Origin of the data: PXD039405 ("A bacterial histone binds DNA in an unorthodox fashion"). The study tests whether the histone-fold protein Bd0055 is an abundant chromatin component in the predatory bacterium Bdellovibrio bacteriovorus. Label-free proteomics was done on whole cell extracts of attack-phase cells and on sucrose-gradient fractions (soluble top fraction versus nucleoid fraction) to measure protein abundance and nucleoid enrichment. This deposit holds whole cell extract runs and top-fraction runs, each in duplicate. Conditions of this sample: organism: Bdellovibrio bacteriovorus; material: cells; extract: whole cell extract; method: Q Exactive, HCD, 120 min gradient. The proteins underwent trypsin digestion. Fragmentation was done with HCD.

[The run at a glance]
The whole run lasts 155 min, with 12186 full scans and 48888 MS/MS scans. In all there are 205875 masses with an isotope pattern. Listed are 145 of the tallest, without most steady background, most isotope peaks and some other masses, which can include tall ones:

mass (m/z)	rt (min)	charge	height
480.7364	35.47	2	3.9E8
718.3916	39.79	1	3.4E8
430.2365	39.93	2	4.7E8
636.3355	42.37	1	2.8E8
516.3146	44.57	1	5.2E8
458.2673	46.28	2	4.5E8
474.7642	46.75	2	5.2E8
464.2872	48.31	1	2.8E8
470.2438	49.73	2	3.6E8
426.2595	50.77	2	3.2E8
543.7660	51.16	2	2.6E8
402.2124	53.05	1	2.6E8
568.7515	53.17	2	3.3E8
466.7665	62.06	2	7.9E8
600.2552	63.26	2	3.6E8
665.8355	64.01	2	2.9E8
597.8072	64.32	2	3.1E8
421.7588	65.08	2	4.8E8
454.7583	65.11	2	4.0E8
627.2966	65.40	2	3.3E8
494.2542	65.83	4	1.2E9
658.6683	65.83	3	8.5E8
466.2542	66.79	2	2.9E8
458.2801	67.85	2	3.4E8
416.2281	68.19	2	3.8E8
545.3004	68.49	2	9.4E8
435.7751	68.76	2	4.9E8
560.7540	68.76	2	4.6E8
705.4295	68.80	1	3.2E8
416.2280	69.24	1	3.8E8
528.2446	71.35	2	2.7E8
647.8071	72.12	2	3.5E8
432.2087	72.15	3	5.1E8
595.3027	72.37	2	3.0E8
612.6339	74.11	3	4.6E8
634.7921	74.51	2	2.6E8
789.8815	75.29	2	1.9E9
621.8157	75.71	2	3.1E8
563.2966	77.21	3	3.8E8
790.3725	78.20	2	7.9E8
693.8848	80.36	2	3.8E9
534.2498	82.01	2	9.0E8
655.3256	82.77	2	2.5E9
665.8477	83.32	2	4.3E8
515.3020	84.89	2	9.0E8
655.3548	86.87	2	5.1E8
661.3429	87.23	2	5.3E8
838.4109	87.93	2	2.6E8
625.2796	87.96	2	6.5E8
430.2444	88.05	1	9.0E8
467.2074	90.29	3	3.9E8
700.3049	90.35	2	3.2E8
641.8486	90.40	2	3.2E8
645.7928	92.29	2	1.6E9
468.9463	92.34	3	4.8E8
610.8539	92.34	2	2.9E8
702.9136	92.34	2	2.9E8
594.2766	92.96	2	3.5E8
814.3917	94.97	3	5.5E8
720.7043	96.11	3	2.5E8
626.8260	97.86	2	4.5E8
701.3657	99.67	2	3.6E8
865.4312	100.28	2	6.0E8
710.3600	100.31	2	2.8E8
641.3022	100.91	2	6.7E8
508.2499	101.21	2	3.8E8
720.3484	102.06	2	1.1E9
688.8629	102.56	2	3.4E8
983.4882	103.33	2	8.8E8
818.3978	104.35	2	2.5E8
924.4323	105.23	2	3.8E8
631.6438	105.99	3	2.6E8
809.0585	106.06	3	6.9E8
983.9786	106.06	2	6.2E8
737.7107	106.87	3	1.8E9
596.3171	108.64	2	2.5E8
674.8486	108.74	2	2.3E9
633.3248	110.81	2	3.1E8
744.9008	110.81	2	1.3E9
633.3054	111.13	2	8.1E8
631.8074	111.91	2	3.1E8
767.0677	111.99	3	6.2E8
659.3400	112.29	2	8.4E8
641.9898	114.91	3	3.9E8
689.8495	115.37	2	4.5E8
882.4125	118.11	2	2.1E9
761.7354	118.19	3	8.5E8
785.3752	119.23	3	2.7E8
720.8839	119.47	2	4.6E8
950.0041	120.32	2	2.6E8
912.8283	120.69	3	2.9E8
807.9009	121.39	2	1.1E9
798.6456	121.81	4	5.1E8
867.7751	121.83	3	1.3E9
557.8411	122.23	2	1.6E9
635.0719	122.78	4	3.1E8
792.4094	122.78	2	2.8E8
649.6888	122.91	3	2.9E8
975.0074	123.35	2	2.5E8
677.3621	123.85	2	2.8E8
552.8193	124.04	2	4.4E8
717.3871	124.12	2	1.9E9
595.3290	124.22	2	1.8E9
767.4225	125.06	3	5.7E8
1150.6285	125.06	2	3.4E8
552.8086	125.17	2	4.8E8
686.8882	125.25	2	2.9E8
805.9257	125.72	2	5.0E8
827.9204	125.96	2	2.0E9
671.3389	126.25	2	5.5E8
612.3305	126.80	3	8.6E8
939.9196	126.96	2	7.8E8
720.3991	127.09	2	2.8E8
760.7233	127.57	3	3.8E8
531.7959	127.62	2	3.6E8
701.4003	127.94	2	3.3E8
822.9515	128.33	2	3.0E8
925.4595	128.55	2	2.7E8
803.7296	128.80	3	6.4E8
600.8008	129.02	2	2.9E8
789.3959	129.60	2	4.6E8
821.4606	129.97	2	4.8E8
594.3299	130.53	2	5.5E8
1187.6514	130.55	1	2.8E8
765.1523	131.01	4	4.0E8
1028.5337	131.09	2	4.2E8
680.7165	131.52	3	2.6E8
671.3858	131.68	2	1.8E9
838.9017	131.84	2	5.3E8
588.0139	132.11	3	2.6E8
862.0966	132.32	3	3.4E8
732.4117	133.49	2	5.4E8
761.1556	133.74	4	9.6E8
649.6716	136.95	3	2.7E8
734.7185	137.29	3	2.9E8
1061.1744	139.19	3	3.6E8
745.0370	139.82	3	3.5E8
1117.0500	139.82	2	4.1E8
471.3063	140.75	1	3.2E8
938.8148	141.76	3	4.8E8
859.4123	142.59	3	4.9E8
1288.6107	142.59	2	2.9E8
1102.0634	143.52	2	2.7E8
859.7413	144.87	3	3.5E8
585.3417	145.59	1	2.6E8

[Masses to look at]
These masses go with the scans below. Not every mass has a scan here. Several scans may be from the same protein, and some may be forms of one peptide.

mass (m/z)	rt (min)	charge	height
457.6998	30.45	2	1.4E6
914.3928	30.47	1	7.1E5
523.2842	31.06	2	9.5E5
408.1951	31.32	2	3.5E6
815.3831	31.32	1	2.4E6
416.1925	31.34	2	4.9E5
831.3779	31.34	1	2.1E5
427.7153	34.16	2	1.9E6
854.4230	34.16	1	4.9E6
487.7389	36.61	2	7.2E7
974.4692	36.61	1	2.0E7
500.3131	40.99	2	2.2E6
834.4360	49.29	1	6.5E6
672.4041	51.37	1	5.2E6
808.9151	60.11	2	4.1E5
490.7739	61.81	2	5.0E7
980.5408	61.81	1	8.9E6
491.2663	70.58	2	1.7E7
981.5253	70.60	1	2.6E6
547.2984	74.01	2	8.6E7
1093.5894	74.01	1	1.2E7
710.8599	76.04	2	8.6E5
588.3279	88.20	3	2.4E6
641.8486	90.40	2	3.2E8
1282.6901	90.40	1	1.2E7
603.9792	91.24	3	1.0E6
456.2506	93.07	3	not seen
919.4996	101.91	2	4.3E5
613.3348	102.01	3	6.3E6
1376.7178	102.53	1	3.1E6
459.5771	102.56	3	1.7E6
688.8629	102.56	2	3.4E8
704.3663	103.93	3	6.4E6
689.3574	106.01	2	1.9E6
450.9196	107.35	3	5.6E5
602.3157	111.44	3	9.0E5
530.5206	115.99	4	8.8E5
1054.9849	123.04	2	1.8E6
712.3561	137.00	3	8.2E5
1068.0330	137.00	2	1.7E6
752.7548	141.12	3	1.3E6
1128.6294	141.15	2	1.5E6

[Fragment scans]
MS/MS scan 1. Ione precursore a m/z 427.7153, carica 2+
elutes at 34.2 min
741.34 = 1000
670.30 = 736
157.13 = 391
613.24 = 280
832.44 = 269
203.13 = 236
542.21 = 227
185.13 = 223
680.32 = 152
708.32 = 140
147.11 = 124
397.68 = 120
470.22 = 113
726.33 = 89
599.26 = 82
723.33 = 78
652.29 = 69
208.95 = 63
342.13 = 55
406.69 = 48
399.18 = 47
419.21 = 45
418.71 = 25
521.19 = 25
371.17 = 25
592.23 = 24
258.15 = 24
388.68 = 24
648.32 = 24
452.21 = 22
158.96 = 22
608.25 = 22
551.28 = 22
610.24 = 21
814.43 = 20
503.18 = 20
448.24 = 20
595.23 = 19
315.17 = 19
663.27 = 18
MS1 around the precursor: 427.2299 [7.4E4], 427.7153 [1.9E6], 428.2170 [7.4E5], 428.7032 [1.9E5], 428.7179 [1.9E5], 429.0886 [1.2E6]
Suggested sequence: LAAEATEK and a sodium ion in place of a proton (+21.982 Da), position not fixed by the fragments
Est. probability: 90%
Protein: Large ribosomal subunit protein bL9 (rplI, Q6MRP1)
Interpreted peaks:
741.34  y7
670.30  y6
157.13  a2
185.13  b2
680.32  a7
708.32  b7
147.11  y1
470.22  y4
599.26  y5
723.33  y7-H2O
652.29  y6-H2O
399.18  y3
418.71  precursor-H2O^2
371.17  y7^2
452.21  y4-H2O

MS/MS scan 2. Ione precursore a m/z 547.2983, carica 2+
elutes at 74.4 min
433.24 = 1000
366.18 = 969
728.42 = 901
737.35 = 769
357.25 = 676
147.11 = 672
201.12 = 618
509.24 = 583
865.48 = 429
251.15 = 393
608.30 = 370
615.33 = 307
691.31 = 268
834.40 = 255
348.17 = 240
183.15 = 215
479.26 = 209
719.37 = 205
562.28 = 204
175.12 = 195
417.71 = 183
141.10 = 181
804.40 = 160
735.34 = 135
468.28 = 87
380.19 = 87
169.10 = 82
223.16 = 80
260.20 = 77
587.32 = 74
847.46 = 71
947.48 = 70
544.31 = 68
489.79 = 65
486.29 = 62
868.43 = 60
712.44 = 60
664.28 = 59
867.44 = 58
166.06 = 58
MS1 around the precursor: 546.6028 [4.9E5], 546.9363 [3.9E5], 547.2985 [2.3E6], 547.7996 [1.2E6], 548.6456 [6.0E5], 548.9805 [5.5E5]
Suggested sequence: DIHLEEPIK
Est. probability: 99%
Protein: Large ribosomal subunit protein bL9 (rplI, Q6MRP1)
Interpreted peaks:
433.24  y7^2
366.18  b3
728.42  y6
737.35  b6
357.25  y3
147.11  y1
201.12  a2
509.24  internal HLEE
865.48  y7
251.15  internal IH
608.30  b5
615.33  y5
834.40  b7
348.17  b3-H2O
479.26  b4
417.71  b7^2
468.28  y4-H2O
380.19  internal HLE
223.16  internal IH-CO
260.20  y2
847.46  y7-H2O
947.48  b8
489.79  y8^2
486.29  y4

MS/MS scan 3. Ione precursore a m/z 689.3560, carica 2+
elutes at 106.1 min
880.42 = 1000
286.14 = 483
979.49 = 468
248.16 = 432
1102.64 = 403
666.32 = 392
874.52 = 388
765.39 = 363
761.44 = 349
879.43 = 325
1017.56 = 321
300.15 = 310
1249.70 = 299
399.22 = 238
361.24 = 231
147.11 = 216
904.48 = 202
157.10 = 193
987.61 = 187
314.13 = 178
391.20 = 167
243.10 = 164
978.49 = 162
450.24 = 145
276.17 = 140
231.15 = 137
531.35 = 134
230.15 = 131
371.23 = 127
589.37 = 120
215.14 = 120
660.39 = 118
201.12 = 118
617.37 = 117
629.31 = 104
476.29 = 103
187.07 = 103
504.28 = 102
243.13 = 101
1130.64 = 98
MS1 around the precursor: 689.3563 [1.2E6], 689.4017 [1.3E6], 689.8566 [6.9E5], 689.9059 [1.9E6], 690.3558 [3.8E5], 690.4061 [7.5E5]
Suggested sequence: VGELVN[Deamidated]VSEGFAR
Est. probability: 99%
Protein: Large ribosomal subunit protein bL9 (rplI, Q6MRP1)
Interpreted peaks:
880.42  y8
286.14  b3
979.49  y9
666.32  y6
765.39  y7
300.15  internal GEL
399.22  b4
157.10  b2
450.24  y4
371.23  a4

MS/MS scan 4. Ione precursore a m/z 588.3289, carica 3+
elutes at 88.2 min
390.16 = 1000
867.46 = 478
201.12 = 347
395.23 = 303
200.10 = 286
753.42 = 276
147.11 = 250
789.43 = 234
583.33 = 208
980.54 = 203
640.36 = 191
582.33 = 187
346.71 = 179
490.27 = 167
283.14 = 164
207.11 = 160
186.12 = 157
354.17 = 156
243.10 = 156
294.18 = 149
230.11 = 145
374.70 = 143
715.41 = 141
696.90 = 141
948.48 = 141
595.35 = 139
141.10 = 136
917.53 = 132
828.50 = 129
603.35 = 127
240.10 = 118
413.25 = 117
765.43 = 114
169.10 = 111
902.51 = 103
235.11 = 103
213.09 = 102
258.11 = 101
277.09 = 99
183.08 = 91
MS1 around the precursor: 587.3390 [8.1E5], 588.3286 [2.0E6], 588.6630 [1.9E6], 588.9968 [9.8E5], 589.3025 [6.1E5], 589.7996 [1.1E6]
Suggested sequence: QELLNK[Carbamidomethyl]INGTTVTFK
Est. probability: 90%
Protein: Large ribosomal subunit protein bL9 (rplI, Q6MRP1)
Interpreted peaks:
867.46  y8
201.12  internal TV
395.23  y3
753.42  y7
147.11  y1
583.33  y10^2
980.54  y9
640.36  y11^2
582.33  precursor-H2O^3
354.17  b3-NH3
294.18  y2
230.11  a2
696.90  y12^2
595.35  y5
240.10  b2-H2O
413.25  internal LNK[Carbamidomethyl]
765.43  b6-H2O
258.11  b2

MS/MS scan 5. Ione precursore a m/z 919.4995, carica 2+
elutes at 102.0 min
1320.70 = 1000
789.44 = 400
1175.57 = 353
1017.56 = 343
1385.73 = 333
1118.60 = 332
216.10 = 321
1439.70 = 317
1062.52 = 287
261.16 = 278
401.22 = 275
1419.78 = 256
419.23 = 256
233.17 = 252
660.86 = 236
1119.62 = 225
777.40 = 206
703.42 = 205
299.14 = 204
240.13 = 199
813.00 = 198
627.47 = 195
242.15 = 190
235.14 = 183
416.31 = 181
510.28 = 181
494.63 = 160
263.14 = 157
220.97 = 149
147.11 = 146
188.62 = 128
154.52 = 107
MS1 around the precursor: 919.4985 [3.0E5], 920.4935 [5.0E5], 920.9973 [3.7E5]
Suggested sequence: LFGTVTTTDISK[Carbamidomethyl]ELQK
Est. probability: 35%
Protein: Large ribosomal subunit protein bL9 (rplI, Q6MRP1), if the peptide is right
Interpreted peaks:
1320.70  y11
789.44  y6
1017.56  y8
1118.60  y9
261.16  b2
401.22  b4-H2O
1419.78  y12
419.23  b4
233.17  a2
660.86  y11^2
242.15  internal LQ
147.11  y1

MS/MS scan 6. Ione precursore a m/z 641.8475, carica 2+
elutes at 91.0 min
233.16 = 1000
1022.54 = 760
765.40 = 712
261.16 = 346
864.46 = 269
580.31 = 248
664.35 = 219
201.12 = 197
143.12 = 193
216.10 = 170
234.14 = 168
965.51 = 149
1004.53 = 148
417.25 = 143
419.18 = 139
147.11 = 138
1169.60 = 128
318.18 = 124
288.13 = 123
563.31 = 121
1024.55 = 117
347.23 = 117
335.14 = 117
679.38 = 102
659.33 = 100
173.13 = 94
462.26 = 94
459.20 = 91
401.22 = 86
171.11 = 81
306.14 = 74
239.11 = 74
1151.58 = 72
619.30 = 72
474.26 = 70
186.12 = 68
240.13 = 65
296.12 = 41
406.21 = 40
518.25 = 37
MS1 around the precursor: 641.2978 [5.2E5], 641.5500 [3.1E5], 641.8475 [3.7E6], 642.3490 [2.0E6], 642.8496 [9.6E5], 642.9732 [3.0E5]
Suggested sequence: LFGTVTTTDISK
Est. probability: 99%
Protein: Large ribosomal subunit protein bL9 (rplI, Q6MRP1)
Interpreted peaks:
233.16  a2
1022.54  y10
765.40  y7
261.16  b2
864.46  y8
664.35  y6
201.12  internal TV
234.14  y2
965.51  y9
1004.53  y10-H2O
419.18  internal TTTD
147.11  y1
1169.60  y11
318.18  b3
288.13  internal FGT-H2O
563.31  y5
347.23  y3
173.13  internal TV-CO
462.26  y4
401.22  b4-H2O
306.14  internal FGT
474.26  y9-H2O^2

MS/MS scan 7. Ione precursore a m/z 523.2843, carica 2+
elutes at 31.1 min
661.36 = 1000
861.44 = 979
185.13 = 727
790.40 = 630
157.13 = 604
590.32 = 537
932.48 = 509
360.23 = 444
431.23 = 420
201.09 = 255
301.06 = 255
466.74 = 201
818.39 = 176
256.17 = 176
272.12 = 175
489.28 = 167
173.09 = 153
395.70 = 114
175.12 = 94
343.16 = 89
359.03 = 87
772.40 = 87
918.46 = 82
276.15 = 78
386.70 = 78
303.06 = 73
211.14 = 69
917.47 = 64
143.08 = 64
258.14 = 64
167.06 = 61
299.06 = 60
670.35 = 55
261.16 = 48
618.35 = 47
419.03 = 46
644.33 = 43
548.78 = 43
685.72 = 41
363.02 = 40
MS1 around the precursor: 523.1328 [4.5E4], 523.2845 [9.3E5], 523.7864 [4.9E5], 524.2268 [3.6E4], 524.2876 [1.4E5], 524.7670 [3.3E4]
Compared with scan 1, the neutral mass is about 191.14 Da heavier. The peaks in common include that scan's b2. Shifted by that mass: that scan's y3 to 590.32 (y4 here), y4 to 661.36 (y5 here), y5 to 790.40 (y6 here), y6 to 861.44 (y7 here), y7 to 932.48 (y8 here).
Suggested sequence: LAAEATEK[Carbamidomethyl]R
Est. probability: 75%
Protein: Large ribosomal subunit protein bL9 (rplI, Q6MRP1), if the peptide is right
Interpreted peaks:
661.36  y5
861.44  y7
185.13  b2
790.40  y6
157.13  a2
590.32  y4
932.48  y8
360.23  y2
431.23  y7^2
201.09  internal AE
466.74  y8^2
256.17  b3
272.12  internal AAE
489.28  y3
173.09  internal AT
395.70  y6^2
175.12  y1
343.16  internal AAEA
772.40  y6-H2O
386.70  y6-H2O^2
143.08  internal AA
644.33  y5-NH3

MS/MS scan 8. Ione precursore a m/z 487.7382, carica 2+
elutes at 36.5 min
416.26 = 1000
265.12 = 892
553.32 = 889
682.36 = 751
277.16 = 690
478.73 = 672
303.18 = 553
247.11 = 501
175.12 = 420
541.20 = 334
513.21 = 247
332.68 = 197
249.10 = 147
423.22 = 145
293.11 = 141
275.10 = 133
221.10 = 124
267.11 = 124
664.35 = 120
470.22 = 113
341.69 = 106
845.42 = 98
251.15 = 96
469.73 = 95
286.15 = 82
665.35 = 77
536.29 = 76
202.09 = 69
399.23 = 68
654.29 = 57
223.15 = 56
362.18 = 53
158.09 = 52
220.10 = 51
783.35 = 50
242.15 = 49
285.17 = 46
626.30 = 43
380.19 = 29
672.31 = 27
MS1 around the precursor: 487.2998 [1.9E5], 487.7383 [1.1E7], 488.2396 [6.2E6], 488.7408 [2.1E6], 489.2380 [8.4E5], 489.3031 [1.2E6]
Suggested sequence: EYEHLQR
Est. probability: 99%
Protein: Large ribosomal subunit protein bL9 (rplI, Q6MRP1)
Interpreted peaks:
416.26  y3
265.12  a2
553.32  y4
682.36  y5
277.16  y4^2
478.73  precursor-H2O^2
303.18  y2
175.12  y1
541.20  b4-H2O
332.68  y5-H2O^2
249.10  internal EH-H2O
423.22  y6^2
293.11  b2
275.10  b2-H2O
267.11  internal EH
664.35  y5-H2O
341.69  y5^2
845.42  y6
251.15  internal HL
286.15  y2-NH3
536.29  y4-NH3
399.23  y3-NH3
654.29  b5-H2O
223.15  internal HL-CO
362.18  internal EHL-H2O
158.09  y1-NH3
242.15  internal LQ
285.17  y2-H2O
380.19  internal EHL

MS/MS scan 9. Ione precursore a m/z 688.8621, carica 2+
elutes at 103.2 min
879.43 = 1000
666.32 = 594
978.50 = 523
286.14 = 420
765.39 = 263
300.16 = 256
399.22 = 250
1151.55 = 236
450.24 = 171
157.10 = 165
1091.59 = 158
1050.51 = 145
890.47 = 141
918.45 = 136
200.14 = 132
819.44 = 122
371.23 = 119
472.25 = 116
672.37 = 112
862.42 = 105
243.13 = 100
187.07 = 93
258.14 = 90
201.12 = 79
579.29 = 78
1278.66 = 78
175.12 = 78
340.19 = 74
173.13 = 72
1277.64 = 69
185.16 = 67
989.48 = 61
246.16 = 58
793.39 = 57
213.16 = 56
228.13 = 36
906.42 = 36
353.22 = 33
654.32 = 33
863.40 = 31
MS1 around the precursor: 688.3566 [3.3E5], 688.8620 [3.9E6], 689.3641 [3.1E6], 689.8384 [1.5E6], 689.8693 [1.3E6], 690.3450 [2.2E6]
Against scan 3, the neutral mass is about 0.99 Da lighter. Recurring here: scan 3's b2, b3, b4, y4, y6 and y7. Moved by the same mass: scan 3's y8 to 879.43, y9 to 978.50.
Suggested sequence: VGELVNVSEGFAR
Est. probability: 99%
Protein: Large ribosomal subunit protein bL9 (rplI, Q6MRP1)
Interpreted peaks:
879.43  y8
666.32  y6
978.50  y9
286.14  b3
765.39  y7
300.16  internal GEL
399.22  b4
450.24  y4
157.10  b2
1091.59  y10
371.23  a4
243.13  internal EL
187.07  internal GE
258.14  a3
579.29  y5
175.12  y1
1277.64  y12
185.16  internal LV-CO
246.16  y2
213.16  internal LV

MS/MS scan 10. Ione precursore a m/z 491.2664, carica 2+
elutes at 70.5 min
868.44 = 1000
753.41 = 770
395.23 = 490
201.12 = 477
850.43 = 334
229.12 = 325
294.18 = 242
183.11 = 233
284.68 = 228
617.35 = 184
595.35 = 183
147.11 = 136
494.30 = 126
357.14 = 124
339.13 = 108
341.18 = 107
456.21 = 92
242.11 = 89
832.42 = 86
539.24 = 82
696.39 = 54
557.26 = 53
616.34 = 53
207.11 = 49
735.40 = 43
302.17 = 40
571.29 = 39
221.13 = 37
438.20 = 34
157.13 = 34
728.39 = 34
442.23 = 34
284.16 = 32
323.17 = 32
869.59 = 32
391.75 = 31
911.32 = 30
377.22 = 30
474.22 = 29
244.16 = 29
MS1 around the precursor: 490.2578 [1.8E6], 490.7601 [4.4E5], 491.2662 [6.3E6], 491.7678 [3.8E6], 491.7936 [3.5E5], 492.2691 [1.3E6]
Against scan 4, the neutral mass is about 781.45 Da lighter. The peaks in common include that scan's y1, y2, y3, y5 and y7.
Suggested sequence: IN[Deamidated]GTTVTFK
Est. probability: 99%
Protein: Large ribosomal subunit protein bL9 (rplI, Q6MRP1)
Interpreted peaks:
868.44  y8
753.41  y7
395.23  y3
201.12  a2
850.43  y8-H2O
229.12  b2
294.18  y2
595.35  y5
147.11  y1
494.30  y4
696.39  y6
735.40  y7-H2O
302.17  internal TTV
284.16  internal TTV-H2O
377.22  y3-H2O

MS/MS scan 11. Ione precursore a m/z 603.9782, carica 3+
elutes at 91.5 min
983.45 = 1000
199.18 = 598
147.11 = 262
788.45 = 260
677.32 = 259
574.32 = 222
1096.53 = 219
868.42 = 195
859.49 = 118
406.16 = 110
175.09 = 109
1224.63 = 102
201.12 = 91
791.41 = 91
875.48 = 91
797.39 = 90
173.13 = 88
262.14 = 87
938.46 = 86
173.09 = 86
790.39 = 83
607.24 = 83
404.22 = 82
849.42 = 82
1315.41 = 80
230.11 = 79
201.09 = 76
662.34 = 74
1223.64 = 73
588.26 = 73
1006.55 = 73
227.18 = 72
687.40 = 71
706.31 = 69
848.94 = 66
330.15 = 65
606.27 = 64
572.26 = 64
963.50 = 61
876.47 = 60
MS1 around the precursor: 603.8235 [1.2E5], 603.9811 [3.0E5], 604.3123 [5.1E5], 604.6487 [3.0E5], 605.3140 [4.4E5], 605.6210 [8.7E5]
Suggested sequence: INGTTVTFK[Carboxymethyl]LAAGDTDK
Est. probability: 70%
Protein: Large ribosomal subunit protein bL9 (rplI, Q6MRP1), if the peptide is right
Interpreted peaks:
147.11  y1
677.32  y7
1224.63  y11
262.14  y2
173.09  y3-H2O^2
790.39  y8
662.34  y12^2
588.26  y6-H2O
848.94  y16^2
330.15  y7-H2O^2
606.27  y6

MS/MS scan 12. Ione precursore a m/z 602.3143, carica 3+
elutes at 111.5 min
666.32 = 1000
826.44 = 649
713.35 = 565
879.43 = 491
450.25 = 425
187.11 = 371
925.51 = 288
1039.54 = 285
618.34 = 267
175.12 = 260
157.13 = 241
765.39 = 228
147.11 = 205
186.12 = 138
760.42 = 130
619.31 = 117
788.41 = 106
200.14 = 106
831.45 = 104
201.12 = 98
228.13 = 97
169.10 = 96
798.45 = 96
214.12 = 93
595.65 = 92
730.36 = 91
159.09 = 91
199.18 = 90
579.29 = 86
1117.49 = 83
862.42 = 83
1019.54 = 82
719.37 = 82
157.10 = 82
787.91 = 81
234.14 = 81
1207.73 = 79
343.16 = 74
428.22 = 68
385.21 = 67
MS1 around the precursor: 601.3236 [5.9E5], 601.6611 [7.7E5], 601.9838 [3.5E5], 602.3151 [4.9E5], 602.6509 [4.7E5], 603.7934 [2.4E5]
Suggested sequence: DVGRVGELVNVSEGFAR with an M+1 precursor
Est. probability: 90%
Protein: Large ribosomal subunit protein bL9 (rplI, Q6MRP1)
Interpreted peaks:
666.32  y6
826.44  b8
713.35  b7
879.43  y8
450.25  y4
187.11  a2
925.51  b9
1039.54  b10
175.12  y1
765.39  y7
186.12  internal VN-CO
214.12  internal VN
579.29  y5
862.42  y8-NH3
157.10  internal VG
428.22  b4

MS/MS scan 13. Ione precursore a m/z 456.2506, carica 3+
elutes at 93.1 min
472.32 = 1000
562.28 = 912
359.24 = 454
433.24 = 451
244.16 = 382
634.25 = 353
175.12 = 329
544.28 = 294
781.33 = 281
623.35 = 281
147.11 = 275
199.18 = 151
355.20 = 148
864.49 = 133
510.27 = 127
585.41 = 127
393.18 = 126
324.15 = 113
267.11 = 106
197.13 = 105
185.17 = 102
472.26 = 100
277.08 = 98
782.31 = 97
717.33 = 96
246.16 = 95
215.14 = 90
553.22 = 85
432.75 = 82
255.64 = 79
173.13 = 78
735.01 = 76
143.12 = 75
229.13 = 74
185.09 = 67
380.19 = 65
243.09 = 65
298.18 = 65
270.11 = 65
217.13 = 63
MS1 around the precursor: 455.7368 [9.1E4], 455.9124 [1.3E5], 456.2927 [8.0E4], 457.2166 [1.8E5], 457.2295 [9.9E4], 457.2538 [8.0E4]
Suggested sequence: M[Oxidation]EIIGALLHEPK
Est. probability: 99%
Protein: ABC-type daunorubicin resistance ATP-binding protein (drrA, Q6MHF8)
Interpreted peaks:
244.16  y2
623.35  y5
147.11  y1
355.20  y3-H2O
864.49  y8
510.27  y4
277.08  b2
432.75  y8^2
255.64  y4^2
380.19  internal LHE

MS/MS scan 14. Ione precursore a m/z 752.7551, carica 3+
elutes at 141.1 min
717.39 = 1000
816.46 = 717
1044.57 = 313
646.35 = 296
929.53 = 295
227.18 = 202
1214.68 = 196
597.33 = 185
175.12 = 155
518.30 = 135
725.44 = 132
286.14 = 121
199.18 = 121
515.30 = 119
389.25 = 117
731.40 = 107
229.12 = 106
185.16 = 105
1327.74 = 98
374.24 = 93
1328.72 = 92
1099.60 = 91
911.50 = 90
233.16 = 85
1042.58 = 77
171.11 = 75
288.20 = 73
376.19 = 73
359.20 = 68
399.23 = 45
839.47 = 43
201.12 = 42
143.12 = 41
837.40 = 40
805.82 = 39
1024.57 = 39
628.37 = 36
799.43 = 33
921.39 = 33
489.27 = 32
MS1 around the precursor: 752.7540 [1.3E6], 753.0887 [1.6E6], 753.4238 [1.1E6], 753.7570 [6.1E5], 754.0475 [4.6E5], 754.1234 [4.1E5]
Suggested sequence: ILFLDEPTIGLDIVAQETIR
Est. probability: 99%
Protein: ABC-type daunorubicin resistance ATP-binding protein (drrA, Q6MHF8)
Interpreted peaks:
717.39  y6
816.46  y7
1044.57  y9
646.35  y5
227.18  b2
1214.68  y11
597.33  internal PTIGLD
175.12  y1
518.30  y4
286.14  internal GLD
199.18  a2
389.25  y3
731.40  b6
229.12  internal LD
374.24  b3
1099.60  b10
1042.58  b9
171.11  internal IG
288.20  y2
376.19  internal FLD
399.23  internal IGLD
201.12  internal LD-CO
143.12  internal IG-CO
1024.57  b9-H2O
799.43  y7-NH3
489.27  internal LFLD

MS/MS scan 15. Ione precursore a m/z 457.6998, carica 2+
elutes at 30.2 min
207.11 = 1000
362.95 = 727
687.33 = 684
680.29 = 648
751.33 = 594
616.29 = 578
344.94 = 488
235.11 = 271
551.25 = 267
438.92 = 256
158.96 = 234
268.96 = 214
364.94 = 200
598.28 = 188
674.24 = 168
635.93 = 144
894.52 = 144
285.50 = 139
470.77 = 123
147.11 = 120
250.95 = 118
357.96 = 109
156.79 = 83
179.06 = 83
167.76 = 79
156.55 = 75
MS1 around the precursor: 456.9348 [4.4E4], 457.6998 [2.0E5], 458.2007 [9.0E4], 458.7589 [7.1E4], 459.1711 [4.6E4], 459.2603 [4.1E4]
Suggested sequence: YAEGM[Oxidation]EAK
Est. probability: 99%
Protein: Large ribosomal subunit protein bL9 (rplI, Q6MRP1)
Interpreted peaks:
207.11  a2
687.33  y7-CH4SO
680.29  y6
751.33  y7
616.29  y6-CH4SO
235.11  b2
551.25  y5
147.11  y1

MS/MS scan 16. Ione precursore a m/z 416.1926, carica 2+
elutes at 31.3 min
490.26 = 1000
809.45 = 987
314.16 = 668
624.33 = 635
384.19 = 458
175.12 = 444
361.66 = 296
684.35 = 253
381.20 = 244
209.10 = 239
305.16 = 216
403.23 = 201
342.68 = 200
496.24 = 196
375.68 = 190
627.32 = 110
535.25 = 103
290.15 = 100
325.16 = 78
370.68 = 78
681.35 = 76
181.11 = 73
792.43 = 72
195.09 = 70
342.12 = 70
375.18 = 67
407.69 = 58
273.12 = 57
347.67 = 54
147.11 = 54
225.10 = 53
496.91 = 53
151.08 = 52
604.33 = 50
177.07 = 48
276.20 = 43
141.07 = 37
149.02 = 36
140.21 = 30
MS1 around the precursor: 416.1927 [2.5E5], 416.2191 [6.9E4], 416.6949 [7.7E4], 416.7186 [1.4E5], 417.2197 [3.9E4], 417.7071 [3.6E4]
Suggested sequence: M[Oxidation]GHSIDR
Est. probability: 99%
Protein: Large ribosomal subunit protein bL9 (rplI, Q6MRP1)
Interpreted peaks:
490.26  y4
314.16  y5^2
384.19  precursor-CH4SO^2
175.12  y1
684.35  y6
305.16  y5-H2O^2
403.23  y3
342.68  y6^2
627.32  y5
290.15  y2
195.09  internal GH
342.12  b3
273.12  y2-NH3
225.10  internal HS
177.07  a2
141.07  b2-CH4SO

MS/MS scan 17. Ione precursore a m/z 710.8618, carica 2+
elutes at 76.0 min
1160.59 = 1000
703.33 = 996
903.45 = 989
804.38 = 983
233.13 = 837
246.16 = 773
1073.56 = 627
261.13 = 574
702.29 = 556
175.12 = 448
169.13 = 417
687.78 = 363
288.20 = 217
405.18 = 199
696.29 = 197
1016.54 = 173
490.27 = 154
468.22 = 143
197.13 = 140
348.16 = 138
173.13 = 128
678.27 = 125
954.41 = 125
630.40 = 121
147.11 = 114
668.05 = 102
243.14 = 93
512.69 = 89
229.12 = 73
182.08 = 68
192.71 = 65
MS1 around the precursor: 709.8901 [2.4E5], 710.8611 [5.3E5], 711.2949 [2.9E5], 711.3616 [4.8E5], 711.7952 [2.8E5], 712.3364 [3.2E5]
Suggested sequence: M[Oxidation]LSGLVTPTSGDAR
Est. probability: 99%
Protein: ABC-type daunorubicin resistance ATP-binding protein (drrA, Q6MHF8)
Interpreted peaks:
1160.59  y12
703.33  y7
903.45  y9
804.38  y8
233.13  a2
246.16  y2
1073.56  y11
261.13  b2
175.12  y1
405.18  b4
1016.54  y10
197.13  b2-CH4SO
348.16  b3

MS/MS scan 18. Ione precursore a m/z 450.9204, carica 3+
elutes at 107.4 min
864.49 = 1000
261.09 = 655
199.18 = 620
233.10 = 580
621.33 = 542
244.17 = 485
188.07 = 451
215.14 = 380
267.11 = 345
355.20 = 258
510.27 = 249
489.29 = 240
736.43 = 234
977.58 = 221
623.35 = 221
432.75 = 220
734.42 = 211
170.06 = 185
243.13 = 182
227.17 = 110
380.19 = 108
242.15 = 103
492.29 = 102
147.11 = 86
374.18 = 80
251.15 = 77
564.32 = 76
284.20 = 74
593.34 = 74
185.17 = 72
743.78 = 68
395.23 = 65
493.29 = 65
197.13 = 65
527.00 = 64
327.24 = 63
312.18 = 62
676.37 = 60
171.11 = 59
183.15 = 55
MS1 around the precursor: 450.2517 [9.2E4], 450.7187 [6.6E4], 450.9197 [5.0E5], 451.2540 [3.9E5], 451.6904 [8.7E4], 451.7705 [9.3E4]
Relative to scan 13, the neutral mass is about 15.99 Da lighter. Shared peaks include scan 13's y1, y2, y4, y5, y8 and y8^2. Shifted by that mass: scan 13's b2 to 261.09.
Suggested sequence: MEIIGALLHEPK
Est. probability: 99%
Protein: ABC-type daunorubicin resistance ATP-binding protein (drrA, Q6MHF8)
Interpreted peaks:
864.49  y8
261.09  b2
199.18  internal II-CO
233.10  a2
244.17  y2
215.14  internal EI-CO
267.11  internal HE
355.20  y3-H2O
510.27  y4
489.29  y9^2
736.43  y6
977.58  y9
623.35  y5
432.75  y8^2
243.13  internal EI
227.17  internal II
380.19  internal LHE
242.15  internal IGA
147.11  y1
374.18  b3
251.15  internal LH
284.20  internal IIG
395.23  y7-H2O^2
312.18  y5^2
171.11  internal IG

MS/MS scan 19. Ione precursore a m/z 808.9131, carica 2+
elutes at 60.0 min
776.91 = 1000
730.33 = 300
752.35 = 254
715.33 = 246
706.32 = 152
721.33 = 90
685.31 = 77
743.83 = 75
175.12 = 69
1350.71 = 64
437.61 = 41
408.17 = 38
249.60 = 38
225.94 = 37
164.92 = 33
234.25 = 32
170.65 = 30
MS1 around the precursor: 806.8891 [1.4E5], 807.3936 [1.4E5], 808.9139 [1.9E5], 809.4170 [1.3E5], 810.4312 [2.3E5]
Suggested sequence: no confident match

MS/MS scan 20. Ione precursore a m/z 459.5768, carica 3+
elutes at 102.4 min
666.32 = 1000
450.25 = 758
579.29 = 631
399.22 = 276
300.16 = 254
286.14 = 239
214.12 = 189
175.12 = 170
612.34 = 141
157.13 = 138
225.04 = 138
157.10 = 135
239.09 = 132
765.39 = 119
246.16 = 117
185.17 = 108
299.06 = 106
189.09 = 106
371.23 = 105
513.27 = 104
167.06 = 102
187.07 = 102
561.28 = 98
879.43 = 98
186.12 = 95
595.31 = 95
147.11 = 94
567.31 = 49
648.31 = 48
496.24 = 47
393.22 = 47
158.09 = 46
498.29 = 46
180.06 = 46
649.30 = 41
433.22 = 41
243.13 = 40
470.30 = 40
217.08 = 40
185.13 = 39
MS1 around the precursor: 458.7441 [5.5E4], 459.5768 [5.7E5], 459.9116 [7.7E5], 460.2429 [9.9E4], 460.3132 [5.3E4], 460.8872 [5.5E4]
Same neutral mass as scan 9, at another charge. The peaks in common include scan 9's b4, y1, y2, y4, y5, y6, y7 and y8.
Suggested sequence: VGELVNVSEGFAR
Est. probability: 99%
Protein: Large ribosomal subunit protein bL9 (rplI, Q6MRP1)
Interpreted peaks:
666.32  y6
450.25  y4
579.29  y5
399.22  b4
300.16  internal GEL
286.14  b3
214.12  internal VN
175.12  y1
612.34  b6
157.10  b2
765.39  y7
246.16  y2
189.09  internal SE-CO
371.23  a4
187.07  internal GE
561.28  y5-H2O
879.43  y8
186.12  internal VN-CO
595.31  b6-NH3
648.31  y6-H2O
393.22  y3
158.09  y1-NH3
498.29  b5
433.22  y4-NH3
243.13  internal EL
470.30  a5
217.08  internal SE

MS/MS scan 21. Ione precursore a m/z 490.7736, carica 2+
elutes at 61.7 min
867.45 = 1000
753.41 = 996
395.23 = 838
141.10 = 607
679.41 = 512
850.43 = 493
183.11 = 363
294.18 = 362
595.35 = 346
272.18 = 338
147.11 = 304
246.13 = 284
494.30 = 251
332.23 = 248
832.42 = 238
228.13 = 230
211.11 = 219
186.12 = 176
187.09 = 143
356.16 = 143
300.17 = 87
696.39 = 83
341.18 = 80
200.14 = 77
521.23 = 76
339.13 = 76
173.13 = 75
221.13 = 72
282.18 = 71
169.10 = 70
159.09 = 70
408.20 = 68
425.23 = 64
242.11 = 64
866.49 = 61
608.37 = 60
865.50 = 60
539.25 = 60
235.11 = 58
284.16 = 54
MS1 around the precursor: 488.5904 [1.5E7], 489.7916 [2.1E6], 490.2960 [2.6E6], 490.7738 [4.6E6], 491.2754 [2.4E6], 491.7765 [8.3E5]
Relative to scan 10, this peptide measures about 0.99 Da lighter. Shared peaks include scan 10's y1, y2, y3, y4, y5, y6 and y7. Moved by the same mass: scan 10's b2 to 228.13, y8 to 867.45.
Suggested sequence: INGTTVTFK
Est. probability: 99%
Protein: Large ribosomal subunit protein bL9 (rplI, Q6MRP1)
Interpreted peaks:
867.45  y8
753.41  y7
395.23  y3
850.43  y8-NH3
294.18  y2
595.35  y5
147.11  y1
494.30  y4
228.13  b2
211.11  b2-NH3
696.39  y6
200.14  a2
425.23  y8-H2O^2

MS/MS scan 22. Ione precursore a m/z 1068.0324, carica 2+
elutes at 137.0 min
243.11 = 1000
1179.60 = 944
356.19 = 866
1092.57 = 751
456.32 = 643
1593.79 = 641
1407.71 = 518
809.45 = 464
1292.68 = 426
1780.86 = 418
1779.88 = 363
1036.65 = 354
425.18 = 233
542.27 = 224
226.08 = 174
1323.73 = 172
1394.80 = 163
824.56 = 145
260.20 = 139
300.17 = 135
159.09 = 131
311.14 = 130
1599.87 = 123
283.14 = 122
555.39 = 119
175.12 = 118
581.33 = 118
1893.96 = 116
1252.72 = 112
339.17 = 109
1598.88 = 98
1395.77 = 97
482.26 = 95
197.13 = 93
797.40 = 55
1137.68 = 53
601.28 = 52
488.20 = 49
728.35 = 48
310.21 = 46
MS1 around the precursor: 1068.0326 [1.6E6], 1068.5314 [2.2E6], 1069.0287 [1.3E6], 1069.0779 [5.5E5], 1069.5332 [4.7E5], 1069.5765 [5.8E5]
Suggested sequence: NQLWWDISPADSYSLLAR
Est. probability: 99%
Protein: ABC-type daunorubicin resistance ATP-binding protein (drrA, Q6MHF8)
Interpreted peaks:
243.11  b2
1179.60  y11
356.19  b3
1092.57  y10
1593.79  y14
1407.71  y13
809.45  y7
1292.68  y12
1779.88  y15
542.27  b4
226.08  b2-NH3
300.17  internal LW
159.09  imm(W)
175.12  y1
339.17  b3-NH3
797.40  y14^2
601.28  internal LWWD
728.35  b5

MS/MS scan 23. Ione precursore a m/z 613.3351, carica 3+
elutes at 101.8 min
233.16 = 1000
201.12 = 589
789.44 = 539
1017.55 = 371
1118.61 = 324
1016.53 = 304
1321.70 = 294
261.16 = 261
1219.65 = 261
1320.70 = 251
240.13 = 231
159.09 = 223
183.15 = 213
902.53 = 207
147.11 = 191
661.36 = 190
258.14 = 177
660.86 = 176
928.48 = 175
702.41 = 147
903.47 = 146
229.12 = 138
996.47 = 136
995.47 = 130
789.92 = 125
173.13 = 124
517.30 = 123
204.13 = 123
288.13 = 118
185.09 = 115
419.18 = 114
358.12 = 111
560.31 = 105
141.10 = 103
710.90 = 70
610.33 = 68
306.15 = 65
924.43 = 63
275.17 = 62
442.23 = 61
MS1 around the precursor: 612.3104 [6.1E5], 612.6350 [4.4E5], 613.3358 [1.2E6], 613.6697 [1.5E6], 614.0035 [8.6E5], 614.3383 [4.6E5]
Compared with scan 6, the neutral mass is about 555.30 Da heavier. Shared peaks include scan 6's b2 and y1. Shifted by that mass: that scan's y2 to 789.44 (y6 here), y3 to 902.53 (y7 here), y4 to 1017.55 (y8 here), y5 to 1118.61 (y9 here), y6 to 1219.65 (y10 here).
Suggested sequence: LFGTVTTTDISK[Carbamidomethyl]ELQK
Est. probability: 90%
Protein: Large ribosomal subunit protein bL9 (rplI, Q6MRP1)
Interpreted peaks:
233.16  a2
201.12  internal TV
789.44  y6
1017.55  y8
1118.61  y9
1321.70  b12
261.16  b2
1219.65  y10
1320.70  y11
902.53  y7
147.11  y1
661.36  b12^2
258.14  y2-NH3
660.86  y11^2
702.41  y5
229.12  internal DI
173.13  internal TV-CO
517.30  y4
288.13  internal FGT-H2O
419.18  internal TTTD
610.33  y10^2
306.15  internal FGT
275.17  y2

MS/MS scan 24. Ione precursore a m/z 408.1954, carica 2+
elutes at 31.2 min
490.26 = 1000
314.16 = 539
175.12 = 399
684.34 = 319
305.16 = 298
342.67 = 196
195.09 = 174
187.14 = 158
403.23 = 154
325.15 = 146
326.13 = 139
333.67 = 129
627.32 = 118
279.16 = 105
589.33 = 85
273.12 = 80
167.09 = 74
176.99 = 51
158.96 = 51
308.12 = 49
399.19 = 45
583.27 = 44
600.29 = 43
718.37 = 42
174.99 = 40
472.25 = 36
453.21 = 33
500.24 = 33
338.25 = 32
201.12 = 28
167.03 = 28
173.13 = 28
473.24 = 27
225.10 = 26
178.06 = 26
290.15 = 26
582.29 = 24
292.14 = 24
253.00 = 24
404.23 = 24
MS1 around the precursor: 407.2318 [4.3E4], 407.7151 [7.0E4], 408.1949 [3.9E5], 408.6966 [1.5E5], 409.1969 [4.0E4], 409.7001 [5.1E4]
Against scan 16, the neutral mass is about 15.99 Da lighter. The peaks in common include that scan's y1, y2, y3, y4, y5, y5^2, y6 and y6^2. Shifted by that mass: that scan's b3 to 326.13.
Suggested sequence: MGHSIDR
Est. probability: 99%
Protein: Large ribosomal subunit protein bL9 (rplI, Q6MRP1)
Interpreted peaks:
490.26  y4
314.16  y5^2
175.12  y1
684.34  y6
305.16  y5-H2O^2
342.67  y6^2
195.09  internal GH
403.23  y3
326.13  b3
333.67  y6-H2O^2
627.32  y5
273.12  y2-NH3
167.09  internal GH-CO
308.12  b3-H2O
399.19  precursor-H2O^2
472.25  y4-H2O
453.21  internal HSID
201.12  internal SI
173.13  internal SI-CO
225.10  internal HS
290.15  y2

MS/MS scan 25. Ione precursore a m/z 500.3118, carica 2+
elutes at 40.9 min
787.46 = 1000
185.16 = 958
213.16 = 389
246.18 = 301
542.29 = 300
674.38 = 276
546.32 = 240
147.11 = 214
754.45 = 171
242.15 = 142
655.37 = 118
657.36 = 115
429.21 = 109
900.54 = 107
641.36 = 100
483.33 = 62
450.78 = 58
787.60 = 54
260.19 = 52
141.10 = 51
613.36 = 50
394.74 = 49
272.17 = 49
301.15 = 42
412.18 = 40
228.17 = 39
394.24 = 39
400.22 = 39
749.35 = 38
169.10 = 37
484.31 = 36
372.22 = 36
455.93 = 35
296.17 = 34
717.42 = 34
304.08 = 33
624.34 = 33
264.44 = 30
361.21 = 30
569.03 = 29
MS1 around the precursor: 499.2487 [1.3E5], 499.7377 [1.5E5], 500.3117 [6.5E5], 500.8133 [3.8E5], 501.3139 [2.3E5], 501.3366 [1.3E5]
Suggested sequence: VILQK[Carbamidomethyl]DVK
Est. probability: 75%
Protein: Large ribosomal subunit protein bL9 (rplI, Q6MRP1), if the peptide is right
Interpreted peaks:
787.46  y6
185.16  a2
213.16  b2
246.18  y2
542.29  internal LQK[Carbamidomethyl]D
674.38  y5
546.32  y4
147.11  y1
754.45  b6
242.15  internal LQ
657.36  y5-NH3
429.21  internal QK[Carbamidomethyl]D
900.54  y7
450.78  y7^2
301.15  internal K[Carbamidomethyl]D
228.17  y2-H2O
394.24  y6^2
400.22  internal K[Carbamidomethyl]DV
361.21  y3

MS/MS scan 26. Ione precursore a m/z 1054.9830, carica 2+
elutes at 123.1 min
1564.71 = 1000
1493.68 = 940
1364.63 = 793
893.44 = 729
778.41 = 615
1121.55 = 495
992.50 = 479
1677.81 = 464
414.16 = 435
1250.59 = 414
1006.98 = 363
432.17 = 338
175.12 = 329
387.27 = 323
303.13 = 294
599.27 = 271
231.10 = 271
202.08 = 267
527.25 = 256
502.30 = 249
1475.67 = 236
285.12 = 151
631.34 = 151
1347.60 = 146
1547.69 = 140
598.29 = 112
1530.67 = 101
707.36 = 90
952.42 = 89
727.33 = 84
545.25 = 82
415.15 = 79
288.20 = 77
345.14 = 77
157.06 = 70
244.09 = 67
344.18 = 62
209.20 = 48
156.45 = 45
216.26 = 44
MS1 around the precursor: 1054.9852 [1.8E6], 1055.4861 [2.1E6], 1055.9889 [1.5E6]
Suggested sequence: SNTELAENEEVDFEDVIR
Est. probability: 99%
Protein: ABC-type daunorubicin resistance ATP-binding protein (drrA, Q6MHF8)
Interpreted peaks:
1564.71  y13
1493.68  y12
1364.63  y11
893.44  y7
778.41  y6
1121.55  y9
992.50  y8
1677.81  y14
414.16  b4-H2O
1250.59  y10
432.17  b4
175.12  y1
387.27  y3
303.13  b3
599.27  b6-NH3
231.10  internal TE
202.08  b2
527.25  b5-H2O
502.30  y4
1475.67  y12-H2O
285.12  b3-H2O
631.34  y5
1347.60  y11-NH3
1547.69  y13-NH3
598.29  b6-H2O
727.33  b7-H2O
415.15  b4-NH3
288.20  y2
345.14  internal NTE
244.09  internal EN

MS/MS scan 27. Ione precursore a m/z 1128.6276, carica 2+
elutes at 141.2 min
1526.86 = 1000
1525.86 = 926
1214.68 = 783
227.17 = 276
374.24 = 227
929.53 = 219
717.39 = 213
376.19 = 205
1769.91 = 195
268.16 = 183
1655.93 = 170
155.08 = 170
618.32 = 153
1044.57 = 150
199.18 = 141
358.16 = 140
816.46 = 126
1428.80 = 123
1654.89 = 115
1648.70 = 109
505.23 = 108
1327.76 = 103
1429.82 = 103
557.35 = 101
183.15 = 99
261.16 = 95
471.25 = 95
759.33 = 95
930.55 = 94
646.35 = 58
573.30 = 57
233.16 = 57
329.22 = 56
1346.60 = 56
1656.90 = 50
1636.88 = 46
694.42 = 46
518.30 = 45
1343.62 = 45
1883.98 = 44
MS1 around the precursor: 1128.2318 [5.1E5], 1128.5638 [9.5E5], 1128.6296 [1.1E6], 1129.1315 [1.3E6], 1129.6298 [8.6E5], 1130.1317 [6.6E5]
The same neutral mass as scan 14, in a different charge state and at about the same time. The peaks in common include that scan's b2, b3, y4, y5, y6, y7, y9 and y11.
Suggested sequence: ILFLDEPTIGLDIVAQETIR
Est. probability: 99%
Protein: ABC-type daunorubicin resistance ATP-binding protein (drrA, Q6MHF8)
Interpreted peaks:
1526.86  y14 13C
1525.86  y14
1214.68  y11
227.17  b2
374.24  b3
929.53  y8
717.39  y6
376.19  internal FLD
1769.91  y16
1044.57  y9
199.18  a2
358.16  internal LDE
816.46  y7
1428.80  y13
1654.89  y15
1327.76  y12
261.16  internal LF
646.35  y5
233.16  internal LF-CO
1636.88  y15-H2O
518.30  y4

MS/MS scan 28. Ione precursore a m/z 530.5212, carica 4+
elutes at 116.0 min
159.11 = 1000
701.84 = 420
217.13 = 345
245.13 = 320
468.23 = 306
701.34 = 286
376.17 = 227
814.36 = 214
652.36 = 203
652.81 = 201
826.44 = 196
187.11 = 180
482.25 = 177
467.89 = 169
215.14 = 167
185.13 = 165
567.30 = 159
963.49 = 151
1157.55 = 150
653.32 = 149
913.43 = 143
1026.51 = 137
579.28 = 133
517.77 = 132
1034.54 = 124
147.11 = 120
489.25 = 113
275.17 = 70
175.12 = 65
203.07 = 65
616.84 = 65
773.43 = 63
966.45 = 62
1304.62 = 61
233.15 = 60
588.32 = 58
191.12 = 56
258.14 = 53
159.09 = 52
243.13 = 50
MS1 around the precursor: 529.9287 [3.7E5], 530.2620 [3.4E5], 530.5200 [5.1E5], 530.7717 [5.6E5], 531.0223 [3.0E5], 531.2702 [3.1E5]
Suggested sequence: LSDEELEAVVAHQIC[Carbamidomethyl]HIR
Est. probability: 90%
Protein: Protease heat shock protein (htpx, Q6MJH9)
Interpreted peaks:
652.36  y11^2
826.44  y6
482.25  y7^2
567.30  y9^2
963.49  y7
517.77  y8^2
1034.54  y8
175.12  y1
616.84  y10^2
773.43  y13^2

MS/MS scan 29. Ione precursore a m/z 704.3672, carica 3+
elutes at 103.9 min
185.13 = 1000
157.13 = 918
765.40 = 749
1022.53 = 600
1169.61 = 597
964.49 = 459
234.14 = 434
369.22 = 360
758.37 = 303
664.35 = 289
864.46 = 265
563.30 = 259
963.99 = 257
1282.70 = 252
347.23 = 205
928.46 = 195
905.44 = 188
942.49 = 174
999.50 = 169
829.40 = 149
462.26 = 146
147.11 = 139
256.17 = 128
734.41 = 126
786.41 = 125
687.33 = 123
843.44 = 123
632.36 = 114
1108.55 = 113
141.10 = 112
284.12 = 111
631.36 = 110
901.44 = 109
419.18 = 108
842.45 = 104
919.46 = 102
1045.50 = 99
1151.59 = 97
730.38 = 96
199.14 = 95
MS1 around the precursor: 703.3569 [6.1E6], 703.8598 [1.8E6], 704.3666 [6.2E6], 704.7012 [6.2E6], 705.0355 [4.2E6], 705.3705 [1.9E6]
Compared with scan 6, this peptide measures about 828.40 Da heavier. Recurring here: scan 6's y3, y4, y5, y6, y7, y8, y10 and y11.
Suggested sequence: LAAGDTDK[Carbamidomethyl]LFGTVTTTDISK
Est. probability: 90%
Protein: Large ribosomal subunit protein bL9 (rplI, Q6MRP1)
Interpreted peaks:
185.13  b2
157.13  a2
765.40  y7
1022.53  y10
1169.61  y11
964.49  y18^2 13C
234.14  y2
664.35  y6
864.46  y8
563.30  y5
963.99  y18^2
1282.70  y12
347.23  y3
928.46  y17^2
942.49  b9
999.50  y19^2
829.40  b8
462.26  y4
147.11  y1
256.17  b3
734.41  y13^2
419.18  internal TTTD
842.45  y15^2
919.46  y17-H2O^2
1151.59  y11-H2O

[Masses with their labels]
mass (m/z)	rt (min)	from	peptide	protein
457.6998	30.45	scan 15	YAEGM[Oxidation]EAK	rplI
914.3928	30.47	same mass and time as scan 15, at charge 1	YAEGM[Oxidation]EAK	rplI
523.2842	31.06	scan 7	LAAEATEK[Carbamidomethyl]R (uncertain)	rplI, if the peptide is right
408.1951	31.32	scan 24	MGHSIDR	rplI
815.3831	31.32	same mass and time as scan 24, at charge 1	MGHSIDR	rplI
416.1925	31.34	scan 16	M[Oxidation]GHSIDR	rplI
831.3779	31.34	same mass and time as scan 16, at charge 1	M[Oxidation]GHSIDR	rplI
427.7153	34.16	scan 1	LAAEATEK with a sodium ion in place of a proton (+21.982 Da) (unlocalised)	rplI
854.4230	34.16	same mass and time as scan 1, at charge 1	LAAEATEK plus a sodium ion in place of a proton (+21.982 Da), site not determined	rplI
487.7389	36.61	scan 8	EYEHLQR	rplI
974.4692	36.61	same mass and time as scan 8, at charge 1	EYEHLQR	rplI
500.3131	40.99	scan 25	VILQK[Carbamidomethyl]DVK (uncertain)	rplI, if the peptide is right
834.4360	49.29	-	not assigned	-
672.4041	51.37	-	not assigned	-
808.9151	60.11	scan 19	not assigned	-
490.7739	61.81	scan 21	INGTTVTFK	rplI
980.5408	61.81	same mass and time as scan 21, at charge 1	INGTTVTFK	rplI
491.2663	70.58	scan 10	IN[Deamidated]GTTVTFK	rplI
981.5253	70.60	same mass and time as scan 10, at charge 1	IN[Deamidated]GTTVTFK	rplI
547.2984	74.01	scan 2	DIHLEEPIK	rplI
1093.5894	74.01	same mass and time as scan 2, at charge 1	DIHLEEPIK	rplI
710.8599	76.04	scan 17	M[Oxidation]LSGLVTPTSGDAR	drrA
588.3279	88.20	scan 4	QELLNK[Carbamidomethyl]INGTTVTFK	rplI
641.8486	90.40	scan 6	LFGTVTTTDISK	rplI
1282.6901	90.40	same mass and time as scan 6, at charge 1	LFGTVTTTDISK	rplI
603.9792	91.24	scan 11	INGTTVTFK[Carboxymethyl]LAAGDTDK (uncertain)	rplI, if the peptide is right
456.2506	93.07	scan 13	M[Oxidation]EIIGALLHEPK	drrA
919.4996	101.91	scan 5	LFGTVTTTDISK[Carbamidomethyl]ELQK (only a guess)	rplI, if the peptide is right
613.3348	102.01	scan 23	LFGTVTTTDISK[Carbamidomethyl]ELQK	rplI
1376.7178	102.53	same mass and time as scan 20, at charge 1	VGELVNVSEGFAR	rplI
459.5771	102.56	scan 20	VGELVNVSEGFAR	rplI
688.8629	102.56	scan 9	VGELVNVSEGFAR	rplI
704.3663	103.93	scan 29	LAAGDTDK[Carbamidomethyl]LFGTVTTTDISK	rplI
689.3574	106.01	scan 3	VGELVN[Deamidated]VSEGFAR	rplI
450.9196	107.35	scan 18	MEIIGALLHEPK	drrA
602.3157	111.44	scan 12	DVGRVGELVNVSEGFAR with an M+1 precursor	rplI
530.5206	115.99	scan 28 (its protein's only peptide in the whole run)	LSDEELEAVVAHQIC[Carbamidomethyl]HIR	htpx (rests on one peptide)
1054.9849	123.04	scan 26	SNTELAENEEVDFEDVIR	drrA
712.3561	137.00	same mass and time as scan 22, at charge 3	NQLWWDISPADSYSLLAR	drrA
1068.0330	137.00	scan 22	NQLWWDISPADSYSLLAR	drrA
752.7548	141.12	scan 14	ILFLDEPTIGLDIVAQETIR	drrA
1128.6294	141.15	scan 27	ILFLDEPTIGLDIVAQETIR	drrA

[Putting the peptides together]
- Scans 1, 2, 3, 4, 6, 8, 9, 10, 12, 15, 16, 20, 21, 23, 24 and 29: 12 peptides of Large ribosomal subunit protein bL9 (rplI, Q6MRP1). These scans cover residues 11-27, 35-42, 46-52, 66-111, 113-121 and 132-139 of its 147 residues. Scans 5, 7, 11 and 25 may belong here too.
- Scans 13, 14, 17, 18, 22, 26 and 27: 5 peptides of ABC-type daunorubicin resistance ATP-binding protein (drrA, Q6MHF8). These scans cover residues 70-83, 108-125, 166-197 and 249-266 of its 276 residues.